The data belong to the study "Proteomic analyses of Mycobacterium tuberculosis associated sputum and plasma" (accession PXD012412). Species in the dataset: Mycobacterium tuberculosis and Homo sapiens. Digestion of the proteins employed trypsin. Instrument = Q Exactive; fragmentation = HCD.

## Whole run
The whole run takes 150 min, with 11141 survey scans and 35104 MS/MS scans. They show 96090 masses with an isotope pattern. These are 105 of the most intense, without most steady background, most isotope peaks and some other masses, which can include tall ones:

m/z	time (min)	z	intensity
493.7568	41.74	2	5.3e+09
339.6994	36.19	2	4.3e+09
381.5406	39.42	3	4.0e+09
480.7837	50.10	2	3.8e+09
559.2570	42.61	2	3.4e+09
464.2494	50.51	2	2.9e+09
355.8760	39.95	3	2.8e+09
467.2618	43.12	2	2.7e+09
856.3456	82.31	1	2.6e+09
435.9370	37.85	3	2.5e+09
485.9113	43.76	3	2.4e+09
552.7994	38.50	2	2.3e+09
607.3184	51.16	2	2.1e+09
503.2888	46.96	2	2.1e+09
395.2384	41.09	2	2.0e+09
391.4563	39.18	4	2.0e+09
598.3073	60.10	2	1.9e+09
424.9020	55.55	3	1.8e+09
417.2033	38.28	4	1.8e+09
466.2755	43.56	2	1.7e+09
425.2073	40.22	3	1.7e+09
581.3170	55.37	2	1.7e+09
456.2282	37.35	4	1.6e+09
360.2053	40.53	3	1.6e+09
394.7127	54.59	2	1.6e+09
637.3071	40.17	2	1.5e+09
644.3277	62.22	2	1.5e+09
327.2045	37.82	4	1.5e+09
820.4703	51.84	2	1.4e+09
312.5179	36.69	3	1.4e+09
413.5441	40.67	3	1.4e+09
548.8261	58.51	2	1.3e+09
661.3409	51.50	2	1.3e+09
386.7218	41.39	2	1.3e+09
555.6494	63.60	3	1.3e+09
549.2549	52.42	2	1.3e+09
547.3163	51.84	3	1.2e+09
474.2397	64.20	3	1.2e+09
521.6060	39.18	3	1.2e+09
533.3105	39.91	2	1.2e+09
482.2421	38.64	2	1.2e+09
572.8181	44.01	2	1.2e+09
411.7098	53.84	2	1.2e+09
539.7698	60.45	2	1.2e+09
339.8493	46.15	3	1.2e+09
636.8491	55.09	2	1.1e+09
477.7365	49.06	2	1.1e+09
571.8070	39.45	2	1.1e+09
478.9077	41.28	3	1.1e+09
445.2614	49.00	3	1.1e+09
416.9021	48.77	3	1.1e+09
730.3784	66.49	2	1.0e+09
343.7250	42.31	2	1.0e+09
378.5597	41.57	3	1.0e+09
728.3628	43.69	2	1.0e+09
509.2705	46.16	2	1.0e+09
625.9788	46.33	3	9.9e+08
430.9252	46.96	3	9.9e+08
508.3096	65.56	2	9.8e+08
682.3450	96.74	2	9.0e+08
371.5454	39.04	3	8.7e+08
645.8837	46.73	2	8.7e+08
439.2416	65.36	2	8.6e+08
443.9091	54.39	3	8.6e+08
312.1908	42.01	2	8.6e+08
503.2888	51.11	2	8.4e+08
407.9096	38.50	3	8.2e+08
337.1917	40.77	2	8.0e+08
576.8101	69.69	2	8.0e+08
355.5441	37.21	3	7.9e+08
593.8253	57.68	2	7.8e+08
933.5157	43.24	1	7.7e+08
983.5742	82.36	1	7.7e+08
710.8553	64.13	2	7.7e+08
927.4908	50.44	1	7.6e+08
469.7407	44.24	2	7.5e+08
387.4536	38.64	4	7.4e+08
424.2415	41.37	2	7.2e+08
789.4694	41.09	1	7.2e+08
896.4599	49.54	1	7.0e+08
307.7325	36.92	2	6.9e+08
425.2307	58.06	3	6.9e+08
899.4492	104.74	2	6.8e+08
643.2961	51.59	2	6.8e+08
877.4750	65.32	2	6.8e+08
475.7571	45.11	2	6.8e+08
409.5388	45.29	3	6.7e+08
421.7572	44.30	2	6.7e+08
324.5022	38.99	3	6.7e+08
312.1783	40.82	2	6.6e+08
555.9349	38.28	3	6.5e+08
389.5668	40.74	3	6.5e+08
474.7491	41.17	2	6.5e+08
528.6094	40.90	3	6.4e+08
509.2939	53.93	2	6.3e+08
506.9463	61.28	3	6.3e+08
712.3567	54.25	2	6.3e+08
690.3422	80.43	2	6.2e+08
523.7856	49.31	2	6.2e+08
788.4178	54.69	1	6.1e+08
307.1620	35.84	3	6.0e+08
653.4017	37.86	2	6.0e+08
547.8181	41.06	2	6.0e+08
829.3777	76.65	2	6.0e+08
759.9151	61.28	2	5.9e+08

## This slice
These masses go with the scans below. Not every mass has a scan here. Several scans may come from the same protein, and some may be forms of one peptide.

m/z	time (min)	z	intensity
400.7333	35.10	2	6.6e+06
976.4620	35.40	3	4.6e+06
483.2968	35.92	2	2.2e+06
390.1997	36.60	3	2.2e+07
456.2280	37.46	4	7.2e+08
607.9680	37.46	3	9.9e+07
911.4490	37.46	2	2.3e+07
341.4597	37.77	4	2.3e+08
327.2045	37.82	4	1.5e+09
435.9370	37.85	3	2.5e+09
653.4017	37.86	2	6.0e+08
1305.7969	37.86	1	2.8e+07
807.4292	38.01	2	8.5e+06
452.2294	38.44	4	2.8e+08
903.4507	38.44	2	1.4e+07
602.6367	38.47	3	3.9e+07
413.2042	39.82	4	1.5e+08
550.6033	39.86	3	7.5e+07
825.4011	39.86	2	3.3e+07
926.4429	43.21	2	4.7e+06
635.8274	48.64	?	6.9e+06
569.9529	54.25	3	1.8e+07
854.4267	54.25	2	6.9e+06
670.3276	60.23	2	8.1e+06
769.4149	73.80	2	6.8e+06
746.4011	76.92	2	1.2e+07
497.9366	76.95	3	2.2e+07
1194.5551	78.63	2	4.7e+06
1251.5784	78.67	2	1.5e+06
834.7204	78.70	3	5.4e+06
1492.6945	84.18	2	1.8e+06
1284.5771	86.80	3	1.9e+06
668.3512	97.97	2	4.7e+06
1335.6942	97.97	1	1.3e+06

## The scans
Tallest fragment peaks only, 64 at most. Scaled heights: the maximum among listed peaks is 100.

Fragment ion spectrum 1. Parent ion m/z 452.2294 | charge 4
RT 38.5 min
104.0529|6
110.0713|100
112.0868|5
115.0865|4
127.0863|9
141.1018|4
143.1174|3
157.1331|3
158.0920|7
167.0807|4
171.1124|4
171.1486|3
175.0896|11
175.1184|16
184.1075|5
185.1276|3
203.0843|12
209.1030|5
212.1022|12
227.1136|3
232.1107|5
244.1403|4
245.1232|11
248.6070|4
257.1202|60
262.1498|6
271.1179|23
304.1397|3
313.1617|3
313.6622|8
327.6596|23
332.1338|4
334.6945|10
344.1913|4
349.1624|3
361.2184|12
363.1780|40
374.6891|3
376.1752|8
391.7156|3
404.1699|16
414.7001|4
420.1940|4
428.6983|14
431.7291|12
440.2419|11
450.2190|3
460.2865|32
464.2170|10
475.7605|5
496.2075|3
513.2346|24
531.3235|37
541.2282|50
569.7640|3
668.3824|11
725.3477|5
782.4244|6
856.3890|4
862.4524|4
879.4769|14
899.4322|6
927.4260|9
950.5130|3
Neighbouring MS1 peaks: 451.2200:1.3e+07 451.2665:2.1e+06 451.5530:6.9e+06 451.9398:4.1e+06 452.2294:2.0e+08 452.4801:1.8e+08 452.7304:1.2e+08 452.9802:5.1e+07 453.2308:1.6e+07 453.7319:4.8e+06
Matches:
  RSC(+57.02)HLAMAPNHAVVSR, 99%
Fragment annotation:
m/z 175.1184: y_1
m/z 262.1498: y_2
m/z 361.2184: y_3
m/z 460.2865: y_4
m/z 531.3235: y_5
m/z 668.3824: y_6
m/z 334.6945: y_6++
m/z 782.4244: y_7
m/z 391.7156: y_7++
m/z 879.4769: y_8
m/z 440.2419: y_8++
m/z 950.5130: y_9
m/z 475.7605: y_9++
m/z 244.1403: b_2
m/z 404.1699: b_3
m/z 541.2282: b_4
m/z 271.1179: b_4++
m/z 327.6596: b_5++
m/z 725.3477: b_6
m/z 363.1780: b_6++
m/z 856.3890: b_7
m/z 428.6983: b_7++
m/z 927.4260: b_8
m/z 464.2170: b_8++
m/z 569.7640: b_10++
m/z 158.0920: y_1-NH3
m/z 245.1232: y_2-NH3
m/z 344.1913: y_3-NH3
m/z 862.4524: y_8-NH3
m/z 431.7291: y_8-NH3++
m/z 227.1136: b_2-NH3
m/z 376.1752: a_3
m/z 513.2346: a_4
m/z 899.4322: a_8
m/z 143.1174: int. AV-CO
m/z 157.1331: int. LA-CO
m/z 171.1124: int. AV
m/z 175.0896: int. AM-CO
m/z 184.1075: int. PN-CO
m/z 185.1276: int. LA
m/z 203.0843: int. AM
m/z 209.1030: int. HA
m/z 212.1022: int. PN
m/z 349.1624: int. PNH
m/z 104.0529: Imm-M
m/z 110.0713: Imm-H
m/z 112.0868: Imm-R-NH3

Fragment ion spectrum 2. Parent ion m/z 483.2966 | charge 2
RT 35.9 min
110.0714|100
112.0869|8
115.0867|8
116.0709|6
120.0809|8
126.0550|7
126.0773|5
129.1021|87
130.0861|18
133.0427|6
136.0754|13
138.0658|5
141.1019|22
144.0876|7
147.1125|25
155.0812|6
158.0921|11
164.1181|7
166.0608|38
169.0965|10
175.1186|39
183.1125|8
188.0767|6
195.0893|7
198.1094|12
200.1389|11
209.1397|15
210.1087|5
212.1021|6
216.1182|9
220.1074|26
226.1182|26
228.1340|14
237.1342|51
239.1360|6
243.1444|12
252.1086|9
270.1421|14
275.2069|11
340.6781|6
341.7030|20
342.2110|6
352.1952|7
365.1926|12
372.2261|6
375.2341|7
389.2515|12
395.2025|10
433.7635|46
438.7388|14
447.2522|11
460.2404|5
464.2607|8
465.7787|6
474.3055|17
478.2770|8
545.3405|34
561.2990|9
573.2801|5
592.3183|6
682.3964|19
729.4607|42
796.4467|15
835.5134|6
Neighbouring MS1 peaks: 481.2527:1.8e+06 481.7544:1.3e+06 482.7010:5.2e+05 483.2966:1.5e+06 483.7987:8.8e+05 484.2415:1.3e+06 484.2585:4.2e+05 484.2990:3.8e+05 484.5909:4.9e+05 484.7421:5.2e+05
Matches:
  VHGGLINKK, 99%
Fragment annotation:
m/z 147.1125: y_1
m/z 275.2069: y_2
m/z 389.2515: y_3
m/z 729.4607: y_7
m/z 433.7635: y_8++
m/z 237.1342: b_2
m/z 464.2607: b_5
m/z 129.1021: y_1-H2O
m/z 130.0861: y_1-NH3
m/z 372.2261: y_3-NH3
m/z 209.1397: a_2
m/z 228.1340: int. GGL
m/z 252.1086: int. HGG
m/z 365.1926: int. HGGL
m/z 110.0714: Imm-H

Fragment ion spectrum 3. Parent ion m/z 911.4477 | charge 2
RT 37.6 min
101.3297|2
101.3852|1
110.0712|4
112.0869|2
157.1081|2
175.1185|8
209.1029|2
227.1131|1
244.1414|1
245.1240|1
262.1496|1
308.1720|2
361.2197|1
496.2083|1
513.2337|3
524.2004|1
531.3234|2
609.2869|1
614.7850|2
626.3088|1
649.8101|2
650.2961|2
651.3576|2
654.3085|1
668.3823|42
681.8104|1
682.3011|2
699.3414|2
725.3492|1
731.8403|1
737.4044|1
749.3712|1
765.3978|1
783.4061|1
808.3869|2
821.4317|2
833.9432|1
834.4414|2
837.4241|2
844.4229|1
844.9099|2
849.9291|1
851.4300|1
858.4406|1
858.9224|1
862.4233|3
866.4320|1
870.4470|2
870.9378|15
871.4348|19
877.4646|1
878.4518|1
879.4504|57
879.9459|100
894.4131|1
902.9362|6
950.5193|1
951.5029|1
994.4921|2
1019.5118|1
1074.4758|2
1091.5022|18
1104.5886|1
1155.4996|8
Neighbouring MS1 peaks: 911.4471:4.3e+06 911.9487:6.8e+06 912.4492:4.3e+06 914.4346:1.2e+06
Against scan 1, the neutral mass is about 15.99 Da heavier. Shared peaks include scan 1's b_2, b_6, y_1, y_2, y_3, y_5, y_6 and y_9.
Matches:
  RSC(+57.02)HLAM(+15.99)APNHAVVSR, 99%
Fragment annotation:
m/z 175.1185: y_1
m/z 262.1496: y_2
m/z 361.2197: y_3
m/z 531.3234: y_5
m/z 668.3823: y_6
m/z 950.5193: y_9
m/z 244.1414: b_2
m/z 654.3085: b_5
m/z 725.3492: b_6
m/z 681.8104: b_12++
m/z 157.1081: y_1-H2O
m/z 245.1240: y_2-NH3
m/z 651.3576: y_6-NH3
m/z 765.3978: y_7-NH3
m/z 1104.5886: y_11-CH4SO
m/z 227.1131: b_2-NH3
m/z 524.2004: b_4-NH3
m/z 808.3869: b_7-CH4SO
m/z 879.4504: prec-CH4SO++
m/z 902.9362: prec-NH3++
m/z 308.1720: int. HAV
m/z 110.0712: Imm-H
m/z 112.0869: Imm-R-NH3
m/z 879.9459: prec-CH4SO++ isotope

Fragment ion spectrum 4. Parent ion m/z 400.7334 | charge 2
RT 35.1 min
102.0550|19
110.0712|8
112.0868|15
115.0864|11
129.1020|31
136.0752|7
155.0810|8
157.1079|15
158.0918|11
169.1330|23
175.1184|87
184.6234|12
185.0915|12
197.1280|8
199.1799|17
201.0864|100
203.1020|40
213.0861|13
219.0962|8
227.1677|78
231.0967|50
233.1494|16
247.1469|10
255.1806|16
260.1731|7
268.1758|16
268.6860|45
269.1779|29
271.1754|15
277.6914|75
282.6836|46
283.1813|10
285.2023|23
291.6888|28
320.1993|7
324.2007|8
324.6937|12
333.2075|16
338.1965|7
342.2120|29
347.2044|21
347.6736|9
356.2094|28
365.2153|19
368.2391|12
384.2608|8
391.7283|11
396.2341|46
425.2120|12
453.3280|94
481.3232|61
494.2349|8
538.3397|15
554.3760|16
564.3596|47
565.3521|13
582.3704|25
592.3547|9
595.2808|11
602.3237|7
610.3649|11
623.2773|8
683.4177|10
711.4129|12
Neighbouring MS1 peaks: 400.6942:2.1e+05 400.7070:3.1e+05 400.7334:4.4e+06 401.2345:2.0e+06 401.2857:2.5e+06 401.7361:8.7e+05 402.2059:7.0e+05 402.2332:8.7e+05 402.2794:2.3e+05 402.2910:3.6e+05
Matches:
  RKPVTEA, 85%
Fragment annotation:
m/z 219.0962: y_2
m/z 285.2023: b_2
m/z 481.3232: b_4
m/z 582.3704: b_5
m/z 291.6888: b_5++
m/z 711.4129: b_6
m/z 356.2094: b_6++
m/z 201.0864: y_2-H2O
m/z 268.1758: b_2-NH3
m/z 564.3596: b_5-H2O
m/z 282.6836: b_5-H2O++
m/z 347.2044: b_6-H2O++
m/z 453.3280: a_4
m/z 554.3760: a_5
m/z 683.4177: a_6
m/z 391.7283: prec-H2O++
m/z 102.0550: Imm-E
m/z 112.0868: Imm-R-NH3

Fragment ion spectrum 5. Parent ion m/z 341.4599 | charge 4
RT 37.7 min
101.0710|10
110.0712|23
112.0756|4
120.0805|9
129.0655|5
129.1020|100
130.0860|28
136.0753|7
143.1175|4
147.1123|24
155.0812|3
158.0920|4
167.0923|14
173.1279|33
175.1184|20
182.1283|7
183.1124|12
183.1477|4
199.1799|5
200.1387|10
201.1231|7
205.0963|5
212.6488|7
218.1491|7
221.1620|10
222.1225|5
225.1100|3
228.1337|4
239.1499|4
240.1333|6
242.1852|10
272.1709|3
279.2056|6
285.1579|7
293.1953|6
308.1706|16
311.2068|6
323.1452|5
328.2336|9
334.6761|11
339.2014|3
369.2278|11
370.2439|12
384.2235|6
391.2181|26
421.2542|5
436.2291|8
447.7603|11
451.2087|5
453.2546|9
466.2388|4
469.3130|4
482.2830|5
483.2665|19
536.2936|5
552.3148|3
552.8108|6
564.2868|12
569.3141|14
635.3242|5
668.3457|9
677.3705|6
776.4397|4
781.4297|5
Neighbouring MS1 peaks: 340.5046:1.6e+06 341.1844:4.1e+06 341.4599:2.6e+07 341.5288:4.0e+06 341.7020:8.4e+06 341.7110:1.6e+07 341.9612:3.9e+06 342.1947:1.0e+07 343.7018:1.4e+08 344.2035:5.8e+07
Matches:
  LKQVLLH(+57.02)QQAK, 70%
Fragment annotation:
m/z 147.1123: y_1
m/z 218.1491: y_2
m/z 668.3457: y_5
m/z 334.6761: y_5++
m/z 781.4297: y_6
m/z 391.2181: y_6++
m/z 447.7603: y_7++
m/z 242.1852: b_2
m/z 370.2439: b_3
m/z 469.3130: b_4
m/z 129.1020: y_1-H2O
m/z 130.0860: y_1-NH3
m/z 200.1387: y_2-H2O
m/z 201.1231: y_2-NH3
m/z 552.8108: y_9-NH3++
m/z 421.2542: int. LLH(+57.02)
m/z 436.2291: int. LH(+57.02)Q
m/z 564.2868: int. LH(+57.02)QQ
m/z 101.0710: Imm-Q
m/z 110.0712: Imm-H

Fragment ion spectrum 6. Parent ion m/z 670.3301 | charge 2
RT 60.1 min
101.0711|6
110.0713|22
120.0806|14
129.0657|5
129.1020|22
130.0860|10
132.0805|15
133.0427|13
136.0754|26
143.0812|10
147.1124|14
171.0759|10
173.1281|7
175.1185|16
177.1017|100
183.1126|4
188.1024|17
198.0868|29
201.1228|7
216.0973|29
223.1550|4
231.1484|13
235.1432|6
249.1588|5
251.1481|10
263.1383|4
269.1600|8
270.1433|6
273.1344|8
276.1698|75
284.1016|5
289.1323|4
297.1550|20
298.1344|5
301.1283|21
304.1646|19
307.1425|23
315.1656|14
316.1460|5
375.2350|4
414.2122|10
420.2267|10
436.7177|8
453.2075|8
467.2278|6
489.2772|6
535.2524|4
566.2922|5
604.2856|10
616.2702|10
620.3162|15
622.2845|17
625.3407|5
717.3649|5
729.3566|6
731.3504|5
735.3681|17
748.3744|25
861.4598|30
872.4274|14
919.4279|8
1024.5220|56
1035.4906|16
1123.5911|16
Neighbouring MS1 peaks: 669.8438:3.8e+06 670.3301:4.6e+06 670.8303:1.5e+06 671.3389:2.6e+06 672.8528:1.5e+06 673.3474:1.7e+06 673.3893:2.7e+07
Matches:
  FRLADNSDWSK picked at isotope +1, 60%
Fragment annotation:
m/z 147.1124: y_1
m/z 420.2267: y_3
m/z 535.2524: y_4
m/z 622.2845: y_5
m/z 1035.4906: y_9
m/z 717.3649: b_6
m/z 919.4279: b_8
m/z 129.1020: y_1-H2O
m/z 130.0860: y_1-NH3
m/z 120.0806: Imm-F

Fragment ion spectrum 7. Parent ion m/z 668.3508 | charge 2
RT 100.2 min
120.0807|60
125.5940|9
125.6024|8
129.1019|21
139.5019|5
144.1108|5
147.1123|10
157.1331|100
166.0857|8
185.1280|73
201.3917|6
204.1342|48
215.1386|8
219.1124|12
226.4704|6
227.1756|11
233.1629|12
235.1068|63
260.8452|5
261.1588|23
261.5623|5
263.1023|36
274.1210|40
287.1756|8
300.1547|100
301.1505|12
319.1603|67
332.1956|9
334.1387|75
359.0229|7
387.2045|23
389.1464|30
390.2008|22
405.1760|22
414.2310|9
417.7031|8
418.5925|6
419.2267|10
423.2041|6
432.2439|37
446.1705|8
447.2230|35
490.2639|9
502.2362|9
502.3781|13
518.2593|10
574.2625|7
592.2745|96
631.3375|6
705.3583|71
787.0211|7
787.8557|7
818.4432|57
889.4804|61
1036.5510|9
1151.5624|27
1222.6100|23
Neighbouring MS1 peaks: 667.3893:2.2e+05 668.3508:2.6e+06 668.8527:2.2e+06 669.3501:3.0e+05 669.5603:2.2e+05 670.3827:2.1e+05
Matches:
  LADFALLC(+57.02)LDGK, 99%
Fragment annotation:
m/z 147.1123: y_1
m/z 204.1342: y_2
m/z 319.1603: y_3
m/z 432.2439: y_4
m/z 592.2745: y_5
m/z 705.3583: y_6
m/z 818.4432: y_7
m/z 889.4804: y_8
m/z 1036.5510: y_9
m/z 1222.6100: y_11
m/z 185.1280: b_2
m/z 300.1547: b_3
m/z 447.2230: b_4
m/z 518.2593: b_5
m/z 631.3375: b_6
m/z 129.1019: y_1-H2O
m/z 301.1505: y_3-H2O
m/z 414.2310: y_4-H2O
m/z 574.2625: y_5-H2O
m/z 157.1331: a_2
m/z 419.2267: a_4
m/z 490.2639: a_5
m/z 219.1124: int. FA
m/z 227.1756: int. LL
m/z 235.1068: int. DF-CO
m/z 263.1023: int. DF
m/z 274.1210: int. LC(+57.02)
m/z 332.1956: int. FAL
m/z 334.1387: int. ADF
m/z 387.2045: int. LLC(+57.02)
m/z 389.1464: int. C(+57.02)LD
m/z 405.1760: int. ADFA
m/z 446.1705: int. C(+57.02)LDG
m/z 120.0807: Imm-F

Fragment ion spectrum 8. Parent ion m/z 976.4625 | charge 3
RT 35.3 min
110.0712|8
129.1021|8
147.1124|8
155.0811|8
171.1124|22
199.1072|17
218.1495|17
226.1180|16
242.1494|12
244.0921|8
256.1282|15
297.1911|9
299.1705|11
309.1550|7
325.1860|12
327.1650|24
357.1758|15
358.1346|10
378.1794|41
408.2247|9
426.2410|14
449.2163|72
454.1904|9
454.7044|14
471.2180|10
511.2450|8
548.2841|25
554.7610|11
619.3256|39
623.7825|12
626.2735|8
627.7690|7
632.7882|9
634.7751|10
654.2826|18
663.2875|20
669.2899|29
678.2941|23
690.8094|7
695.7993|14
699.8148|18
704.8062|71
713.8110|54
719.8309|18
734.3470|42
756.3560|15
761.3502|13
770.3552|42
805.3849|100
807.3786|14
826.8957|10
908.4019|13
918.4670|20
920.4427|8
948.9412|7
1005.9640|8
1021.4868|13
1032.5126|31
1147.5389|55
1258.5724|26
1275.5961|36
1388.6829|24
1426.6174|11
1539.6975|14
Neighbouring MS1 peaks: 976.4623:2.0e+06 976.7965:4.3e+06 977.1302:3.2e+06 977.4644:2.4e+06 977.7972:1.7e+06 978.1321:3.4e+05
Matches:
  TPGAVNAC(+57.02)HLSC(+57.02)SALLQDNIADAVAC(+57.02)AK, 99%
Fragment annotation:
m/z 147.1124: y_1
m/z 218.1495: y_2
m/z 378.1794: y_3
m/z 449.2163: y_4
m/z 548.2841: y_5
m/z 619.3256: y_6
m/z 734.3470: y_7
m/z 805.3849: y_8
m/z 918.4670: y_9
m/z 1032.5126: y_10
m/z 1147.5389: y_11
m/z 1275.5961: y_12
m/z 1388.6829: y_13
m/z 199.1072: b_2
m/z 256.1282: b_3
m/z 327.1650: b_4
m/z 908.4019: b_9
m/z 454.7044: b_9++
m/z 1021.4868: b_10
m/z 511.2450: b_10++
m/z 554.7610: b_11++
m/z 634.7751: b_12++
m/z 678.2941: b_13++
m/z 1426.6174: b_14
m/z 713.8110: b_14++
m/z 1539.6975: b_15
m/z 770.3552: b_15++
m/z 826.8957: b_16++
m/z 129.1021: y_1-H2O
m/z 1258.5724: y_12-NH3
m/z 309.1550: b_4-H2O
m/z 408.2247: b_5-H2O
m/z 669.2899: b_13-H2O++
m/z 704.8062: b_14-H2O++
m/z 761.3502: b_15-H2O++
m/z 171.1124: a_2
m/z 299.1705: a_4
m/z 155.0811: int. PG
m/z 226.1180: int. PGA
m/z 242.1494: int. LQ
m/z 244.0921: int. QD
m/z 325.1860: int. PGAV
m/z 357.1758: int. LQD
m/z 358.1346: int. QDN
m/z 471.2180: int. LQDN
m/z 110.0712: Imm-H

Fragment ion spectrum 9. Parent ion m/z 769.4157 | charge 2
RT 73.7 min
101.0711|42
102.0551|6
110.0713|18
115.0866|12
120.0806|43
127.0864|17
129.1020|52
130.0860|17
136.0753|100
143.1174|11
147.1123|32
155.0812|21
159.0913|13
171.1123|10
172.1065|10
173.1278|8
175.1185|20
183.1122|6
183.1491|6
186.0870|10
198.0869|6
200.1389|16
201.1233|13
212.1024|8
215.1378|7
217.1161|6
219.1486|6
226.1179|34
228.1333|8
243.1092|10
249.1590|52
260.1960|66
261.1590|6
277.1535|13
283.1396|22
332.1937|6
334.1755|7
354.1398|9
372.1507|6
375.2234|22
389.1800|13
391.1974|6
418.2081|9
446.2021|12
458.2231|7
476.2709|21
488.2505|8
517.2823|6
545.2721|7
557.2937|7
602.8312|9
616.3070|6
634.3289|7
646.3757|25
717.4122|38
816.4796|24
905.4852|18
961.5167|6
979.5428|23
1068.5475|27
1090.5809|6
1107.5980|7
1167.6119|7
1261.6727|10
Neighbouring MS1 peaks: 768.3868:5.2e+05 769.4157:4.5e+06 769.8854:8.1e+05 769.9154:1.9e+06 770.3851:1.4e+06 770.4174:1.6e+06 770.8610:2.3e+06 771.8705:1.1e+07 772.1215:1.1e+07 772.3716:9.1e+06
Matches:
  YLGPQYVAGITN(+0.98)LK, 99%
Fragment annotation:
m/z 147.1123: y_1
m/z 260.1960: y_2
m/z 375.2234: y_3
m/z 476.2709: y_4
m/z 646.3757: y_6
m/z 717.4122: y_7
m/z 816.4796: y_8
m/z 979.5428: y_9
m/z 1107.5980: y_10
m/z 602.8312: y_11++
m/z 1261.6727: y_12
m/z 277.1535: b_2
m/z 334.1755: b_3
m/z 129.1020: y_1-H2O
m/z 130.0860: y_1-NH3
m/z 1090.5809: y_10-NH3
m/z 249.1590: a_2
m/z 127.0864: int. GP-CO
m/z 143.1174: int. LG-CO
m/z 155.0812: int. GP
m/z 171.1123: int. LG
m/z 215.1378: int. IT
m/z 226.1179: int. PQ
m/z 228.1333: int. VAG
m/z 283.1396: int. GPQ
m/z 389.1800: int. PQY
m/z 391.1974: int. QYV
m/z 446.2021: int. GPQY
m/z 488.2505: int. PQYV
m/z 616.3070: int. PQYVAG
m/z 101.0711: Imm-Q
m/z 136.0753: Imm-Y

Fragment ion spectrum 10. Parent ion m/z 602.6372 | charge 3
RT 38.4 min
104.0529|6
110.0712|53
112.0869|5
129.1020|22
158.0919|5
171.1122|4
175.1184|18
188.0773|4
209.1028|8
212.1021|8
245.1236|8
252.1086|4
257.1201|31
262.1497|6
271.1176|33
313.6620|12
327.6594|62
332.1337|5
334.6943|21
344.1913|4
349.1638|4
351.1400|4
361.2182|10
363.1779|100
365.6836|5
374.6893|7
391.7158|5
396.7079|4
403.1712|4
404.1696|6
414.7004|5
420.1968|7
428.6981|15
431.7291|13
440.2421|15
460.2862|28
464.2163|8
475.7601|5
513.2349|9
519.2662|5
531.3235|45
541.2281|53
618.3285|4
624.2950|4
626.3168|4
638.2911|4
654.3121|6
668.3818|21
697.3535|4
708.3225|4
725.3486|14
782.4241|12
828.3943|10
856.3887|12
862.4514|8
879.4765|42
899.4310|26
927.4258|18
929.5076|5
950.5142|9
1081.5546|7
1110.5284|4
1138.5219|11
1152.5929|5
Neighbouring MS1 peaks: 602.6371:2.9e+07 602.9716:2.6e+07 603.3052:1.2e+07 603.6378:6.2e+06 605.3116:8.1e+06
Same neutral mass as scan 1, in a different charge state and at about the same time. Recurring here: that scan's y_6, y_6++, y_7, y_7++, y_8, y_8++, y_9 and y_9++.
Matches:
  RSC(+57.02)HLAMAPNHAVVSR, 99%
Fragment annotation:
m/z 175.1184: y_1
m/z 262.1497: y_2
m/z 361.2182: y_3
m/z 460.2862: y_4
m/z 531.3235: y_5
m/z 668.3818: y_6
m/z 334.6943: y_6++
m/z 782.4241: y_7
m/z 391.7158: y_7++
m/z 879.4765: y_8
m/z 440.2421: y_8++
m/z 950.5142: y_9
m/z 475.7601: y_9++
m/z 1081.5546: y_10
m/z 1152.5929: y_11
m/z 404.1696: b_3
m/z 541.2281: b_4
m/z 271.1176: b_4++
m/z 654.3121: b_5
m/z 327.6594: b_5++
m/z 725.3486: b_6
m/z 363.1779: b_6++
m/z 856.3887: b_7
m/z 428.6981: b_7++
m/z 927.4258: b_8
m/z 464.2163: b_8++
m/z 1138.5219: b_10
m/z 638.2911: b_11++
m/z 158.0919: y_1-NH3
m/z 245.1236: y_2-NH3
m/z 344.1913: y_3-NH3
m/z 862.4514: y_8-NH3
m/z 431.7291: y_8-NH3++
m/z 708.3225: b_6-NH3
m/z 513.2349: a_4
m/z 626.3168: a_5
m/z 697.3535: a_6
m/z 828.3943: a_7
m/z 899.4310: a_8
m/z 1110.5284: a_10
m/z 171.1122: int. AV
m/z 209.1028: int. HA
m/z 212.1021: int. PN
m/z 252.1086: int. NH
m/z 420.1968: int. APNH
m/z 519.2662: int. PNHAV
m/z 104.0529: Imm-M
m/z 110.0712: Imm-H
m/z 112.0869: Imm-R-NH3

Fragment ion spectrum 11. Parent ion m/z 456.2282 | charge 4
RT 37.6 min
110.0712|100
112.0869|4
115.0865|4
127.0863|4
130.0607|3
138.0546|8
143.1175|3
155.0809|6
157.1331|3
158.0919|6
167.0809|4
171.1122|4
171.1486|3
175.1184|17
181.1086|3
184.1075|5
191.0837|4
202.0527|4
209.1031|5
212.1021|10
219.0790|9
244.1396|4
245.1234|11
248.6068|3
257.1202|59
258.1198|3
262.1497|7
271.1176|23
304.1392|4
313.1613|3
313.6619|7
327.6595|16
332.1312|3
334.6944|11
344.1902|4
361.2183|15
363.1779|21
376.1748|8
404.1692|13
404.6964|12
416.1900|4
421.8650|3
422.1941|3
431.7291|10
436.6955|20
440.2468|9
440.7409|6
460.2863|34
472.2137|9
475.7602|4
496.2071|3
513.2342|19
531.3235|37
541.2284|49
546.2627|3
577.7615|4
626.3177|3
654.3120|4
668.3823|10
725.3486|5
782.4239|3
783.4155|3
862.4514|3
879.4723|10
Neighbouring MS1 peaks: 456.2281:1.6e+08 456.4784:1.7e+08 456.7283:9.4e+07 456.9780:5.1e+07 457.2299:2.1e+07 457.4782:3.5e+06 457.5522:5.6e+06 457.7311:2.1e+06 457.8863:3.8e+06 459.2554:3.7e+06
Same neutral mass as scan 3, at another charge and at about the same time. Shared peaks include scan 3's b_2, b_5, b_6, y_1, y_2, y_3, y_5 and y_6.
Matches:
  RSC(+57.02)HLAM(+15.99)APNHAVVSR, 99%
Fragment annotation:
m/z 175.1184: y_1
m/z 262.1497: y_2
m/z 361.2183: y_3
m/z 460.2863: y_4
m/z 531.3235: y_5
m/z 668.3823: y_6
m/z 334.6944: y_6++
m/z 782.4239: y_7
m/z 879.4723: y_8
m/z 440.2468: y_8++
m/z 475.7602: y_9++
m/z 244.1396: b_2
m/z 404.1692: b_3
m/z 541.2284: b_4
m/z 271.1176: b_4++
m/z 654.3120: b_5
m/z 327.6595: b_5++
m/z 725.3486: b_6
m/z 363.1779: b_6++
m/z 436.6955: b_7++
m/z 472.2137: b_8++
m/z 577.7615: b_10++
m/z 158.0919: y_1-NH3
m/z 245.1234: y_2-NH3
m/z 344.1902: y_3-NH3
m/z 862.4514: y_8-NH3
m/z 431.7291: y_8-NH3++
m/z 376.1748: a_3
m/z 513.2342: a_4
m/z 626.3177: a_5
m/z 143.1175: int. AV-CO
m/z 171.1122: int. AV
m/z 181.1086: int. HA-CO
m/z 184.1075: int. PN-CO
m/z 191.0837: int. AM(+15.99)-CO
m/z 209.1031: int. HA
m/z 212.1021: int. PN
m/z 219.0790: int. AM(+15.99)
m/z 110.0712: Imm-H
m/z 112.0869: Imm-R-NH3

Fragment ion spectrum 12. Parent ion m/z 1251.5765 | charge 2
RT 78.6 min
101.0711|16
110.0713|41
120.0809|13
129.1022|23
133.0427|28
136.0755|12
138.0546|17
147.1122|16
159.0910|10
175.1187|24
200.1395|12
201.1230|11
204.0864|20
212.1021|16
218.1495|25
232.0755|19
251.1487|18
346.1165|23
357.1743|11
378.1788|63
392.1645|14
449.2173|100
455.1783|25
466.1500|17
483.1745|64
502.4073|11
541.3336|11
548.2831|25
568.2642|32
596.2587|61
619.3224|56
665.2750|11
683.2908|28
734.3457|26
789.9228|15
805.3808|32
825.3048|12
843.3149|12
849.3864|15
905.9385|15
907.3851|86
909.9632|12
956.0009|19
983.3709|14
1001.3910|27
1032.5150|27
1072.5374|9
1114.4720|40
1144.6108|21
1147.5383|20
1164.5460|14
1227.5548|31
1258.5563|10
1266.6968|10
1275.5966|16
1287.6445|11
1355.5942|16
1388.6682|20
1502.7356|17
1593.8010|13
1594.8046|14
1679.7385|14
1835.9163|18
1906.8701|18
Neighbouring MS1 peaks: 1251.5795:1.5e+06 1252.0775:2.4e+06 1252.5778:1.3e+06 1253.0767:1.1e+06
Compared with scan 8, this peptide measures about 425.23 Da lighter. Shared peaks include scan 8's y_5, y_6, y_7, y_8, y_10, y_11, y_12 and y_13. Shifted by that mass: scan 8's b_9 to 483.1745 (b_4 here), b_10 to 596.2587 (b_5 here), b_14 to 1001.3910 (b_9 here), b_15 to 1114.4720 (b_10 here).
Matches:
  NAC(+57.02)HLSC(+57.02)SALLQDNIADAVAC(+57.02)AK, 99%
Fragment annotation:
m/z 147.1122: y_1
m/z 218.1495: y_2
m/z 378.1788: y_3
m/z 449.2173: y_4
m/z 548.2831: y_5
m/z 619.3224: y_6
m/z 734.3457: y_7
m/z 805.3808: y_8
m/z 1032.5150: y_10
m/z 1147.5383: y_11
m/z 1275.5966: y_12
m/z 1388.6682: y_13
m/z 1906.8701: y_18
m/z 346.1165: b_3
m/z 483.1745: b_4
m/z 596.2587: b_5
m/z 683.2908: b_6
m/z 843.3149: b_7
m/z 1001.3910: b_9
m/z 1114.4720: b_10
m/z 1227.5548: b_11
m/z 849.3864: b_15++
m/z 129.1022: y_1-H2O
m/z 200.1395: y_2-H2O
m/z 201.1230: y_2-NH3
m/z 1258.5563: y_12-NH3
m/z 466.1500: b_4-NH3
m/z 665.2750: b_6-H2O
m/z 825.3048: b_7-H2O
m/z 983.3709: b_9-H2O
m/z 1679.7385: b_15-H2O
m/z 455.1783: a_4
m/z 568.2642: a_5
m/z 232.0755: int. AC(+57.02)
m/z 251.1487: int. HL
m/z 357.1743: int. LQD
m/z 101.0711: Imm-Q
m/z 110.0713: Imm-H
m/z 133.0427: Imm-C(cam)

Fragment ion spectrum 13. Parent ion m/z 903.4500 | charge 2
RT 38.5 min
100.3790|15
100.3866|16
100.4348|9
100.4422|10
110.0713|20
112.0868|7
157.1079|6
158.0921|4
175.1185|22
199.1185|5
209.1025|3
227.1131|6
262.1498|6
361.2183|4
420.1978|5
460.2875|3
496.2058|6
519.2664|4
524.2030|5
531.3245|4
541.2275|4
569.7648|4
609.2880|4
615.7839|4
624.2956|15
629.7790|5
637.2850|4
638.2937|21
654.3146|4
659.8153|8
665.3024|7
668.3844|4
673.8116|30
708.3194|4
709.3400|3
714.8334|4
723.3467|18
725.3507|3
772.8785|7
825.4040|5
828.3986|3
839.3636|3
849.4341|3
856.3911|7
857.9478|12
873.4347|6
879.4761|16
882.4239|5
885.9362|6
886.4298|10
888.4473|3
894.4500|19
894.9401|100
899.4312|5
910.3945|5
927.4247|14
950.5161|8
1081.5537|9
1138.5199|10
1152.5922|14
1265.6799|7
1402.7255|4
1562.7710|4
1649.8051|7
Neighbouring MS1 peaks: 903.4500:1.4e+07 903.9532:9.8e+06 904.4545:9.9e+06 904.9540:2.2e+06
Same neutral mass as scan 1, at another charge and at about the same time. Shared peaks include scan 1's y_1, y_2, y_3, y_4, y_5, y_6, y_8 and y_9.
Matches:
  RSC(+57.02)HLAMAPNHAVVSR, 99%
Fragment annotation:
m/z 175.1185: y_1
m/z 262.1498: y_2
m/z 361.2183: y_3
m/z 460.2875: y_4
m/z 531.3245: y_5
m/z 668.3844: y_6
m/z 879.4761: y_8
m/z 950.5161: y_9
m/z 1081.5537: y_10
m/z 1152.5922: y_11
m/z 1265.6799: y_12
m/z 1402.7255: y_13
m/z 1562.7710: y_14
m/z 1649.8051: y_15
m/z 825.4040: y_15++
m/z 541.2275: b_4
m/z 654.3146: b_5
m/z 725.3507: b_6
m/z 856.3911: b_7
m/z 927.4247: b_8
m/z 1138.5199: b_10
m/z 569.7648: b_10++
m/z 638.2937: b_11++
m/z 673.8116: b_12++
m/z 723.3467: b_13++
m/z 772.8785: b_14++
m/z 157.1079: y_1-H2O
m/z 158.0921: y_1-NH3
m/z 227.1131: b_2-NH3
m/z 524.2030: b_4-NH3
m/z 637.2850: b_5-NH3
m/z 708.3194: b_6-NH3
m/z 839.3636: b_7-NH3
m/z 910.3945: b_8-NH3
m/z 629.7790: b_11-NH3++
m/z 665.3024: b_12-NH3++
m/z 714.8334: b_13-NH3++
m/z 828.3986: a_7
m/z 899.4312: a_8
m/z 894.4500: prec-H2O++
m/z 894.9401: prec-NH3++
m/z 209.1025: int. HA
m/z 420.1978: int. APNH
m/z 519.2664: int. PNHAV
m/z 110.0713: Imm-H
m/z 112.0868: Imm-R-NH3

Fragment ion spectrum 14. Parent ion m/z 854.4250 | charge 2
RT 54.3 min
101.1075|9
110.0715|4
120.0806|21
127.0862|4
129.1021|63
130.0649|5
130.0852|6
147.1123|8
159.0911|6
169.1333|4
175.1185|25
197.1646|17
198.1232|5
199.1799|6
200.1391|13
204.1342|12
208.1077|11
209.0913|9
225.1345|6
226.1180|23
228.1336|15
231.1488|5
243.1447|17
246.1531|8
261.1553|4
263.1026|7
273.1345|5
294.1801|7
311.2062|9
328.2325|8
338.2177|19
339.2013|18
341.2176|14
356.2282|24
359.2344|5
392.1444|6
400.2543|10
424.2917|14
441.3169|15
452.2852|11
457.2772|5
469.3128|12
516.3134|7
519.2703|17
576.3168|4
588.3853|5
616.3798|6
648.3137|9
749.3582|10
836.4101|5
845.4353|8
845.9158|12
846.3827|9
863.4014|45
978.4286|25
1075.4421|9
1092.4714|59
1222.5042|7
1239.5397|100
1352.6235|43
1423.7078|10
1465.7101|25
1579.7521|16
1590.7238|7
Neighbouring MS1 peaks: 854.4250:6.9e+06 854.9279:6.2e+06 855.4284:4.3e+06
Matches:
  KNLLFNDNTEC(+57.02)LAR, 99%
Fragment annotation:
m/z 175.1185: y_1
m/z 246.1531: y_2
m/z 519.2703: y_4
m/z 648.3137: y_5
m/z 749.3582: y_6
m/z 863.4014: y_7
m/z 978.4286: y_8
m/z 1092.4714: y_9
m/z 1239.5397: y_10
m/z 1352.6235: y_11
m/z 1465.7101: y_12
m/z 1579.7521: y_13
m/z 243.1447: b_2
m/z 356.2282: b_3
m/z 469.3128: b_4
m/z 616.3798: b_5
m/z 846.3827: y_7-NH3
m/z 1075.4421: y_9-NH3
m/z 1222.5042: y_10-NH3
m/z 225.1345: b_2-H2O
m/z 226.1180: b_2-NH3
m/z 338.2177: b_3-H2O
m/z 339.2013: b_3-NH3
m/z 452.2852: b_4-NH3
m/z 101.1075: a_1
m/z 328.2325: a_3
m/z 441.3169: a_4
m/z 588.3853: a_5
m/z 845.9158: prec-NH3++
m/z 200.1391: int. NL-CO
m/z 228.1336: int. NL
m/z 341.2176: int. NLL
m/z 120.0806: Imm-F

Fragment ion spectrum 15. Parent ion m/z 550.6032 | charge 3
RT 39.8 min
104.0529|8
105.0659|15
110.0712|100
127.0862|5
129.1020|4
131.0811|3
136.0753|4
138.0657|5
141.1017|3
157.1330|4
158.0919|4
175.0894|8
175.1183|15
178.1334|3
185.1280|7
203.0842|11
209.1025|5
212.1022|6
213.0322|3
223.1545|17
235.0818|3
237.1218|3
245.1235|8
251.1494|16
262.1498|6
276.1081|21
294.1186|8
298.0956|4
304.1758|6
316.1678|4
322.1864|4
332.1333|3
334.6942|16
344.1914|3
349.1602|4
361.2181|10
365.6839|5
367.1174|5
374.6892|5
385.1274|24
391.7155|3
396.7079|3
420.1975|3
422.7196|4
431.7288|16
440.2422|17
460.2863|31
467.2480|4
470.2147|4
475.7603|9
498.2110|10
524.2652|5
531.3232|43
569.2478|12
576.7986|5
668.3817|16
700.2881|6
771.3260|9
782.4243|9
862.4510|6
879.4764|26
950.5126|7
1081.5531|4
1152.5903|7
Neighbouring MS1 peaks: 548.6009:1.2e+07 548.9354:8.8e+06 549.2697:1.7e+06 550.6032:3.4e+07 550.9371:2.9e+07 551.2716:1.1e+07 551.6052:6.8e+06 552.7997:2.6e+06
Against scan 13, this peptide measures about 156.10 Da lighter. Recurring here: that scan's y_3, y_4, y_5, y_6, y_8, y_9, y_10 and y_11. Moved by the same mass: that scan's b_4 to 385.1274 (b_3 here), b_5 to 498.2110 (b_4 here), b_6 to 569.2478 (b_5 here), b_7 to 700.2881 (b_6 here), b_8 to 771.3260 (b_7 here).
Matches:
  SC(+57.02)HLAMAPNHAVVSR, 99%
Fragment annotation:
m/z 175.1183: y_1
m/z 262.1498: y_2
m/z 361.2181: y_3
m/z 460.2863: y_4
m/z 531.3232: y_5
m/z 668.3817: y_6
m/z 334.6942: y_6++
m/z 782.4243: y_7
m/z 391.7155: y_7++
m/z 879.4764: y_8
m/z 440.2422: y_8++
m/z 950.5126: y_9
m/z 475.7603: y_9++
m/z 1081.5531: y_10
m/z 1152.5903: y_11
m/z 576.7986: y_11++
m/z 385.1274: b_3
m/z 498.2110: b_4
m/z 569.2478: b_5
m/z 700.2881: b_6
m/z 771.3260: b_7
m/z 158.0919: y_1-NH3
m/z 245.1235: y_2-NH3
m/z 344.1914: y_3-NH3
m/z 862.4510: y_8-NH3
m/z 431.7288: y_8-NH3++
m/z 467.2480: y_9-NH3++
m/z 367.1174: b_3-H2O
m/z 470.2147: a_4
m/z 157.1330: int. LA-CO
m/z 175.0894: int. AM-CO
m/z 185.1280: int. LA
m/z 203.0842: int. AM
m/z 209.1025: int. HA
m/z 212.1022: int. PN
m/z 223.1545: int. HL-CO
m/z 251.1494: int. HL
m/z 298.0956: int. C(+57.02)H
m/z 316.1678: int. LAM
m/z 322.1864: int. HLA
m/z 349.1602: int. PNH
m/z 420.1975: int. APNH
m/z 104.0529: Imm-M
m/z 110.0712: Imm-H

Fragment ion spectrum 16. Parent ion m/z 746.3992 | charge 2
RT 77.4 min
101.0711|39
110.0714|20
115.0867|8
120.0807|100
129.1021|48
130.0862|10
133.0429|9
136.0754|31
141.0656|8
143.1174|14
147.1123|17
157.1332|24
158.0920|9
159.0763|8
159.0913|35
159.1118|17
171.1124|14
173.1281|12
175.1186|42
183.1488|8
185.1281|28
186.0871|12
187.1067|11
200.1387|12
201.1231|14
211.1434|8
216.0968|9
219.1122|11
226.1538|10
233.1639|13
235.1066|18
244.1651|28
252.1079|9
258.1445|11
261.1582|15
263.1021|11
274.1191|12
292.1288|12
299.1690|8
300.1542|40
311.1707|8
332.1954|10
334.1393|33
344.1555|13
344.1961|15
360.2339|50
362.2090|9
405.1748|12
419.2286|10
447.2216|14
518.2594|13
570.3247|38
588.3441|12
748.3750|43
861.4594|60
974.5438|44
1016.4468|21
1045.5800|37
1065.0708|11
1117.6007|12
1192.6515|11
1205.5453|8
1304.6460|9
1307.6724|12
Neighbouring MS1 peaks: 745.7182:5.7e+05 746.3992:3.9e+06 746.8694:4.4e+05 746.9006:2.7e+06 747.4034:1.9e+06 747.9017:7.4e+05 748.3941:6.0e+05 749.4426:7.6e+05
Compared with scan 7, the neutral mass is about 156.10 Da heavier. Shared peaks include scan 7's b_2, b_3, b_4 and b_5. Moved by the same mass: that scan's y_2 to 360.2339 (y_3 here), y_4 to 588.3441 (y_5 here), y_5 to 748.3750 (y_6 here), y_6 to 861.4594 (y_7 here), y_7 to 974.5438 (y_8 here).
Matches:
  LADFALLC(+57.02)LDGKR, 99%
Fragment annotation:
m/z 175.1186: y_1
m/z 360.2339: y_3
m/z 588.3441: y_5
m/z 748.3750: y_6
m/z 861.4594: y_7
m/z 974.5438: y_8
m/z 1045.5800: y_9
m/z 1192.6515: y_10
m/z 1307.6724: y_11
m/z 185.1281: b_2
m/z 300.1542: b_3
m/z 447.2216: b_4
m/z 518.2594: b_5
m/z 158.0920: y_1-NH3
m/z 157.1332: a_2
m/z 419.2286: a_4
m/z 219.1122: int. FA
m/z 235.1066: int. DF-CO
m/z 263.1021: int. DF
m/z 274.1191: int. LC(+57.02)
m/z 332.1954: int. FAL
m/z 334.1393: int. ADF
m/z 405.1748: int. ADFA
m/z 120.0807: Imm-F
m/z 133.0429: Imm-C(cam)

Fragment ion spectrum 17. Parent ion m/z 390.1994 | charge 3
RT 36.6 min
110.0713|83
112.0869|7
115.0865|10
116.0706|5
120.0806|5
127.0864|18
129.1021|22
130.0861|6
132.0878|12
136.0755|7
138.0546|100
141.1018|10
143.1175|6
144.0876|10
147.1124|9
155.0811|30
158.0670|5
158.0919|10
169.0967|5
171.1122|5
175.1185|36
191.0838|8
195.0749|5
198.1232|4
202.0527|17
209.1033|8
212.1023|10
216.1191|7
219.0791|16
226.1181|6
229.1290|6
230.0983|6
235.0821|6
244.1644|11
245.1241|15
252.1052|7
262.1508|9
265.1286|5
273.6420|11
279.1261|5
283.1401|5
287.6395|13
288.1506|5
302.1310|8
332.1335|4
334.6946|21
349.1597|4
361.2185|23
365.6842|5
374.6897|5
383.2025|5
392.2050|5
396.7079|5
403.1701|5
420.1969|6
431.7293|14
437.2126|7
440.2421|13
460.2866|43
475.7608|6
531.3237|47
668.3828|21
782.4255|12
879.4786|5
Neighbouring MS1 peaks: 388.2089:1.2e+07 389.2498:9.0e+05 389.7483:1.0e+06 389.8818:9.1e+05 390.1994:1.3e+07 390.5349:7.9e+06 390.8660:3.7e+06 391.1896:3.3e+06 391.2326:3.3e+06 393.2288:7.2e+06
Against scan 3, this peptide measures about 653.30 Da lighter. Recurring here: that scan's y_1, y_2, y_3, y_5 and y_6.
Matches:
  AM(+15.99)APNHAVVSR, 99%
Fragment annotation:
m/z 175.1185: y_1
m/z 262.1508: y_2
m/z 361.2185: y_3
m/z 460.2866: y_4
m/z 531.3237: y_5
m/z 668.3828: y_6
m/z 334.6946: y_6++
m/z 782.4255: y_7
m/z 879.4786: y_8
m/z 440.2421: y_8++
m/z 475.7608: y_9++
m/z 219.0791: b_2
m/z 158.0919: y_1-NH3
m/z 245.1241: y_2-NH3
m/z 383.2025: y_7-NH3++
m/z 431.7293: y_8-NH3++
m/z 155.0811: b_2-CH4SO
m/z 226.1181: b_3-CH4SO
m/z 437.2126: b_5-CH4SO
m/z 191.0838: a_2
m/z 141.1018: int. AP-CO
m/z 143.1175: int. AV-CO
m/z 169.0967: int. AP
m/z 171.1122: int. AV
m/z 209.1033: int. HA
m/z 212.1023: int. PN
m/z 283.1401: int. APN
m/z 349.1597: int. PNH
m/z 420.1969: int. APNH
m/z 110.0713: Imm-H
m/z 112.0869: Imm-R-NH3

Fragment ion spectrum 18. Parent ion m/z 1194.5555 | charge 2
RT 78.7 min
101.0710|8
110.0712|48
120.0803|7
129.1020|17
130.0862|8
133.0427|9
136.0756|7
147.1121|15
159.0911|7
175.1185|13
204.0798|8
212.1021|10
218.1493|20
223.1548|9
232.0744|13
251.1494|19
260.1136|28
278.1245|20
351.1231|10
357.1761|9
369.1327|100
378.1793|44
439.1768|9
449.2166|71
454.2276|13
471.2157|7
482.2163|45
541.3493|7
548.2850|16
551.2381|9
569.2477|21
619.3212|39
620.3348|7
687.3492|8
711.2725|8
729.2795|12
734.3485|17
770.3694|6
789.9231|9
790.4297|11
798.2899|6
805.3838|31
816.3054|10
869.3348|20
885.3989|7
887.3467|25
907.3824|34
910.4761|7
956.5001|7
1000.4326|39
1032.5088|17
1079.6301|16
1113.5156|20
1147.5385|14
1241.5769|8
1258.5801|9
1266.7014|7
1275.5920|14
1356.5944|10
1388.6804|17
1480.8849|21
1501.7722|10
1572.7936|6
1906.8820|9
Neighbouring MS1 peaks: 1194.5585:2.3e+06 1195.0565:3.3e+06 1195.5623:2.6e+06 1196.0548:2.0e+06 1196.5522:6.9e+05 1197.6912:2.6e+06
Compared with scan 12, this peptide measures about 114.04 Da lighter. The peaks in common include scan 12's y_6, y_7, y_8, y_10, y_11, y_12, y_13 and y_18. Moved by the same mass: that scan's b_3 to 232.0744 (b_2 here), b_4 to 369.1327 (b_3 here), b_5 to 482.2163 (b_4 here), b_6 to 569.2477 (b_5 here), b_7 to 729.2795 (b_6 here).
Matches:
  AC(+57.02)HLSC(+57.02)SALLQDNIADAVAC(+57.02)AK, 99%
Fragment annotation:
m/z 147.1121: y_1
m/z 218.1493: y_2
m/z 378.1793: y_3
m/z 449.2166: y_4
m/z 548.2850: y_5
m/z 619.3212: y_6
m/z 734.3485: y_7
m/z 805.3838: y_8
m/z 1032.5088: y_10
m/z 1147.5385: y_11
m/z 1275.5920: y_12
m/z 1388.6804: y_13
m/z 1501.7722: y_14
m/z 1572.7936: y_15
m/z 1906.8820: y_18
m/z 232.0744: b_2
m/z 369.1327: b_3
m/z 482.2163: b_4
m/z 569.2477: b_5
m/z 729.2795: b_6
m/z 816.3054: b_7
m/z 887.3467: b_8
m/z 1000.4326: b_9
m/z 1113.5156: b_10
m/z 1241.5769: b_11
m/z 1356.5944: b_12
m/z 885.3989: b_16++
m/z 129.1020: y_1-H2O
m/z 130.0862: y_1-NH3
m/z 1258.5801: y_12-NH3
m/z 351.1231: b_3-H2O
m/z 551.2381: b_5-H2O
m/z 711.2725: b_6-H2O
m/z 869.3348: b_8-H2O
m/z 204.0798: a_2
m/z 223.1548: int. HL-CO
m/z 251.1494: int. HL
m/z 357.1761: int. LQD
m/z 471.2157: int. LQDN
m/z 101.0710: Imm-Q
m/z 110.0712: Imm-H
m/z 133.0427: Imm-C(cam)

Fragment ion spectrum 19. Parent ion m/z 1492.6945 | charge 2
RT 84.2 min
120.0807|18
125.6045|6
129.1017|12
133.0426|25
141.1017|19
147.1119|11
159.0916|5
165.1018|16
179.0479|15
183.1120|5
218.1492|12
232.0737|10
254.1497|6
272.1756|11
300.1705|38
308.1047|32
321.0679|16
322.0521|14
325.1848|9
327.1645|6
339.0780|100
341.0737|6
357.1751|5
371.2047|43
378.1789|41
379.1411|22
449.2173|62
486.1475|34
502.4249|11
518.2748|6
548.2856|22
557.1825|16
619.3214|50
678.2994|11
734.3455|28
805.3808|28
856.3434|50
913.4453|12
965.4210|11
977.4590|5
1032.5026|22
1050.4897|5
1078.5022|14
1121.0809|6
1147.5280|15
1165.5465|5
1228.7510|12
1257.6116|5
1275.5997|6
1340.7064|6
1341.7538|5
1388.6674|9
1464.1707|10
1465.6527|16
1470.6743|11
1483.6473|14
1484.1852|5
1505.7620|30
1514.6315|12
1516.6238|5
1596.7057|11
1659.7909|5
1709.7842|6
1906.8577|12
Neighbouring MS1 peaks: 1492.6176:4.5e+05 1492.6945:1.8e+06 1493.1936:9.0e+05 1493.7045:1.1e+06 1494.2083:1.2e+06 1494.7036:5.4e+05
Compared with scan 8, this peptide measures about 57.01 Da heavier. The peaks in common include scan 8's y_5, y_6, y_7, y_8, y_10, y_11, y_12 and y_13. Shifted by that mass: that scan's b_9 to 965.4210, b_10 to 1078.5022, b_14 to 1483.6473, b_15 to 1596.7057.
Matches:
  TPGAVNAC(+57.02)H(+57.02)LSC(+57.02)SALLQDNIADAVAC(+57.02)AK, 70%
Fragment annotation:
m/z 147.1119: y_1
m/z 218.1492: y_2
m/z 378.1789: y_3
m/z 449.2173: y_4
m/z 548.2856: y_5
m/z 619.3214: y_6
m/z 734.3455: y_7
m/z 805.3808: y_8
m/z 1032.5026: y_10
m/z 1147.5280: y_11
m/z 1275.5997: y_12
m/z 1388.6674: y_13
m/z 1906.8577: y_18
m/z 327.1645: b_4
m/z 965.4210: b_9
m/z 1078.5022: b_10
m/z 1165.5465: b_11
m/z 1483.6473: b_14
m/z 1596.7057: b_15
m/z 1709.7842: b_16
m/z 129.1017: y_1-H2O
m/z 1257.6116: y_12-H2O
m/z 1465.6527: b_14-H2O
m/z 1484.1852: prec-NH3++
m/z 325.1848: int. PGAV
m/z 357.1751: int. LQD
m/z 133.0426: Imm-C(cam)

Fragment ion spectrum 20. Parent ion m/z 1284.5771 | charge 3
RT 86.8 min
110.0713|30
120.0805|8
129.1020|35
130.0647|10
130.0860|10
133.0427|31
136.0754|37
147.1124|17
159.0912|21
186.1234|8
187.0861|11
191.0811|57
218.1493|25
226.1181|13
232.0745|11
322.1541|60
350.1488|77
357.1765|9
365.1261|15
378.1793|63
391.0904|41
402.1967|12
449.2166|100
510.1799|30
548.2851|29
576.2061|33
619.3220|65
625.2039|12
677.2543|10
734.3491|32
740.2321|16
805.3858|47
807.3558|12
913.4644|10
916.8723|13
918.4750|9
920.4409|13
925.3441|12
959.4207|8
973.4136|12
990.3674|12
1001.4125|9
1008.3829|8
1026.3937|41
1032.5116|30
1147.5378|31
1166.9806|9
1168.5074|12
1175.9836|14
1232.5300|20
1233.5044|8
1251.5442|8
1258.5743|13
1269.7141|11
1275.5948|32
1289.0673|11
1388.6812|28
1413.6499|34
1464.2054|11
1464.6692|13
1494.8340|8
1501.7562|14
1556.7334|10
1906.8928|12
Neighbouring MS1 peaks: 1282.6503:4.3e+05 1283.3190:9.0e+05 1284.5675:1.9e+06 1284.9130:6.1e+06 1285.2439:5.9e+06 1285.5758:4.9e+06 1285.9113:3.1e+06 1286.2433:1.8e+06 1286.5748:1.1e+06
Relative to scan 8, this peptide measures about 924.34 Da heavier. Recurring here: scan 8's y_6, y_7, y_8, y_9, y_10, y_11, y_12 and y_13. Moved by the same mass, divided by the ion's charge: scan 8's b_9++ to 916.8723 (b_16++ here), b_10++ to 973.4136 (b_17++ here), b_14++ to 1175.9836 (b_21++ here), b_15++ to 1232.5300 (b_22++ here), b_16++ to 1289.0673 (b_23++ here).
Matches:
  YWC(+57.02)N(+0.98)DGKTPGAVNAC(+57.02)HLSC(+57.02)SALLQDNIADAVAC(+57.02)AK, 98%
Fragment annotation:
m/z 147.1124: y_1
m/z 218.1493: y_2
m/z 378.1793: y_3
m/z 449.2166: y_4
m/z 548.2851: y_5
m/z 619.3220: y_6
m/z 734.3491: y_7
m/z 805.3858: y_8
m/z 918.4750: y_9
m/z 1032.5116: y_10
m/z 1147.5378: y_11
m/z 1275.5948: y_12
m/z 1388.6812: y_13
m/z 1501.7562: y_14
m/z 1906.8928: y_18
m/z 350.1488: b_2
m/z 510.1799: b_3
m/z 625.2039: b_4
m/z 740.2321: b_5
m/z 925.3441: b_7
m/z 1026.3937: b_8
m/z 916.8723: b_16++
m/z 973.4136: b_17++
m/z 1175.9836: b_21++
m/z 1232.5300: b_22++
m/z 1289.0673: b_23++
m/z 129.1020: y_1-H2O
m/z 130.0860: y_1-NH3
m/z 1258.5743: y_12-NH3
m/z 1008.3829: b_8-H2O
m/z 1233.5044: b_11-H2O
m/z 1166.9806: b_21-H2O++
m/z 322.1541: a_2
m/z 186.1234: int. GK
m/z 226.1181: int. PGA
m/z 232.0745: int. AC(+57.02)
m/z 357.1765: int. LQD
m/z 391.0904: int. C(+57.02)N(+0.98)D
m/z 402.1967: int. DGKT
m/z 110.0713: Imm-H
m/z 133.0427: Imm-C(cam)
m/z 136.0754: Imm-Y
m/z 159.0912: Imm-W

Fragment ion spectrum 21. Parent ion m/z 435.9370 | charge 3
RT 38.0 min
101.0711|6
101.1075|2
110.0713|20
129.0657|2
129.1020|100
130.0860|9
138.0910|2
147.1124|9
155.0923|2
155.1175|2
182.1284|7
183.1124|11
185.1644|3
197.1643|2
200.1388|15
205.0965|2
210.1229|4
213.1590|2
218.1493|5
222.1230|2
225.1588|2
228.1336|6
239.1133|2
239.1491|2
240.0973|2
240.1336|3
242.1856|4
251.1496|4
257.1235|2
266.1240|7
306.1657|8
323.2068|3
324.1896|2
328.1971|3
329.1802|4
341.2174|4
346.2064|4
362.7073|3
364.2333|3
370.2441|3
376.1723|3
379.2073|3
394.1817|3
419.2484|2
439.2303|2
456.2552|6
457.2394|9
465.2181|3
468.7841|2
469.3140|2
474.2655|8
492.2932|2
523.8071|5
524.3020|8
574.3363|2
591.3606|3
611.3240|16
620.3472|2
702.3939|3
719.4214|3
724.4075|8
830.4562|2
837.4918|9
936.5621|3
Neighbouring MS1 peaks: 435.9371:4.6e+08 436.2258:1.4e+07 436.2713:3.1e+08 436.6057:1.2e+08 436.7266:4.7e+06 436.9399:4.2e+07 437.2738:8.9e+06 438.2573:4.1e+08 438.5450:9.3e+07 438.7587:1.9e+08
Matches:
  LKQVLLHQQAK, 99%
Fragment annotation:
m/z 147.1124: y_1
m/z 218.1493: y_2
m/z 346.2064: y_3
m/z 474.2655: y_4
m/z 611.3240: y_5
m/z 306.1657: y_5++
m/z 724.4075: y_6
m/z 362.7073: y_6++
m/z 837.4918: y_7
m/z 419.2484: y_7++
m/z 936.5621: y_8
m/z 468.7841: y_8++
m/z 242.1856: b_2
m/z 370.2441: b_3
m/z 469.3140: b_4
m/z 129.1020: y_1-H2O
m/z 130.0860: y_1-NH3
m/z 200.1388: y_2-H2O
m/z 328.1971: y_3-H2O
m/z 329.1802: y_3-NH3
m/z 456.2552: y_4-H2O
m/z 457.2394: y_4-NH3
m/z 524.3020: y_9-NH3++
m/z 225.1588: b_2-NH3
m/z 341.2174: int. QVL
m/z 364.2333: int. LLH
m/z 379.2073: int. LHQ
m/z 394.1817: int. HQQ
m/z 465.2181: int. HQQA
m/z 492.2932: int. LLHQ
m/z 101.0711: Imm-Q
m/z 101.1075: Imm-K
m/z 110.0713: Imm-H

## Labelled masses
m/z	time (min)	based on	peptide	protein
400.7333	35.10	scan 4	RKPVTEA	LTF
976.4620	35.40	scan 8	TPGAVNAC(+57.02)HLSC(+57.02)SALLQDNIADAVAC(+57.02)AK	LYZ
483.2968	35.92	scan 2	VHGGLINKK	PFN1
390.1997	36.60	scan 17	AM(+15.99)APNHAVVSR	LTF
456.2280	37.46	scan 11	RSC(+57.02)HLAM(+15.99)APNHAVVSR	LTF
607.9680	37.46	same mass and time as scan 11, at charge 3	RSC(+57.02)HLAM(+15.99)APNHAVVSR	LTF
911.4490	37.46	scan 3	RSC(+57.02)HLAM(+15.99)APNHAVVSR	LTF
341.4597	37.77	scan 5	LKQVLLH(+57.02)QQAK (uncertain)	LTF, if the peptide is right
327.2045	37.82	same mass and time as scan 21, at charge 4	LKQVLLHQQAK	LTF
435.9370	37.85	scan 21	LKQVLLHQQAK	LTF
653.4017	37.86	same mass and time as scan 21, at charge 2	LKQVLLHQQAK	LTF
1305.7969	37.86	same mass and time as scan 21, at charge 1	LKQVLLHQQAK	LTF
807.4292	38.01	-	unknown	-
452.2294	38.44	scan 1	RSC(+57.02)HLAMAPNHAVVSR	LTF
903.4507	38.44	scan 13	RSC(+57.02)HLAMAPNHAVVSR	LTF
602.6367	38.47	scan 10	RSC(+57.02)HLAMAPNHAVVSR	LTF
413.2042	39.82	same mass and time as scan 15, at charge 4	SC(+57.02)HLAMAPNHAVVSR	LTF
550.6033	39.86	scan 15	SC(+57.02)HLAMAPNHAVVSR	LTF
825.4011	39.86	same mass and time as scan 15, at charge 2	SC(+57.02)HLAMAPNHAVVSR	LTF
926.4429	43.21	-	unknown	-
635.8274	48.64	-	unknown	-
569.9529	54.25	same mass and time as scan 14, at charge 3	KNLLFNDNTEC(+57.02)LAR	LTF
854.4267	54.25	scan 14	KNLLFNDNTEC(+57.02)LAR	LTF
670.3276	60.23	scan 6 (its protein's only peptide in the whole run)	FRLADNSDWSK picked at isotope +1 (uncertain)	ADGRG6, if the peptide is right (rests on one peptide)
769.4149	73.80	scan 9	YLGPQYVAGITN(+0.98)LK	LTF
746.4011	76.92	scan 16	LADFALLC(+57.02)LDGKR	LTF
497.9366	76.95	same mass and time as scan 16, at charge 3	LADFALLC(+57.02)LDGKR	LTF
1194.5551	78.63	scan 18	AC(+57.02)HLSC(+57.02)SALLQDNIADAVAC(+57.02)AK	LYZ
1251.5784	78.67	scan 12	NAC(+57.02)HLSC(+57.02)SALLQDNIADAVAC(+57.02)AK	LYZ
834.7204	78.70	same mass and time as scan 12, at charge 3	NAC(+57.02)HLSC(+57.02)SALLQDNIADAVAC(+57.02)AK	LYZ
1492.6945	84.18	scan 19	TPGAVNAC(+57.02)H(+57.02)LSC(+57.02)SALLQDNIADAVAC(+57.02)AK (uncertain)	LYZ, if the peptide is right
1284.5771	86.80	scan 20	YWC(+57.02)N(+0.98)DGKTPGAVNAC(+57.02)HLSC(+57.02)SALLQDNIADAVAC(+57.02)AK	LYZ
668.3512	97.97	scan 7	LADFALLC(+57.02)LDGK	LTF
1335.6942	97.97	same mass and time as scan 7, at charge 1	LADFALLC(+57.02)LDGK	LTF

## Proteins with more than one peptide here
- Scans 1, 3, 4, 7, 9, 10, 11, 13, 14, 15, 16, 17 and 21: 9 peptides of Lactotransferrin (LTF, P02788). These scans cover residues 587-621, 628-638, 658-671 and 681-694 of its 710 residues. Scan 5 may belong here too.
- Scans 8, 12, 18 and 20: 4 peptides of Lysozyme C (LYZ, P61626). These scans cover residues 81-115 of its 148 residues. Scan 19 may belong here too.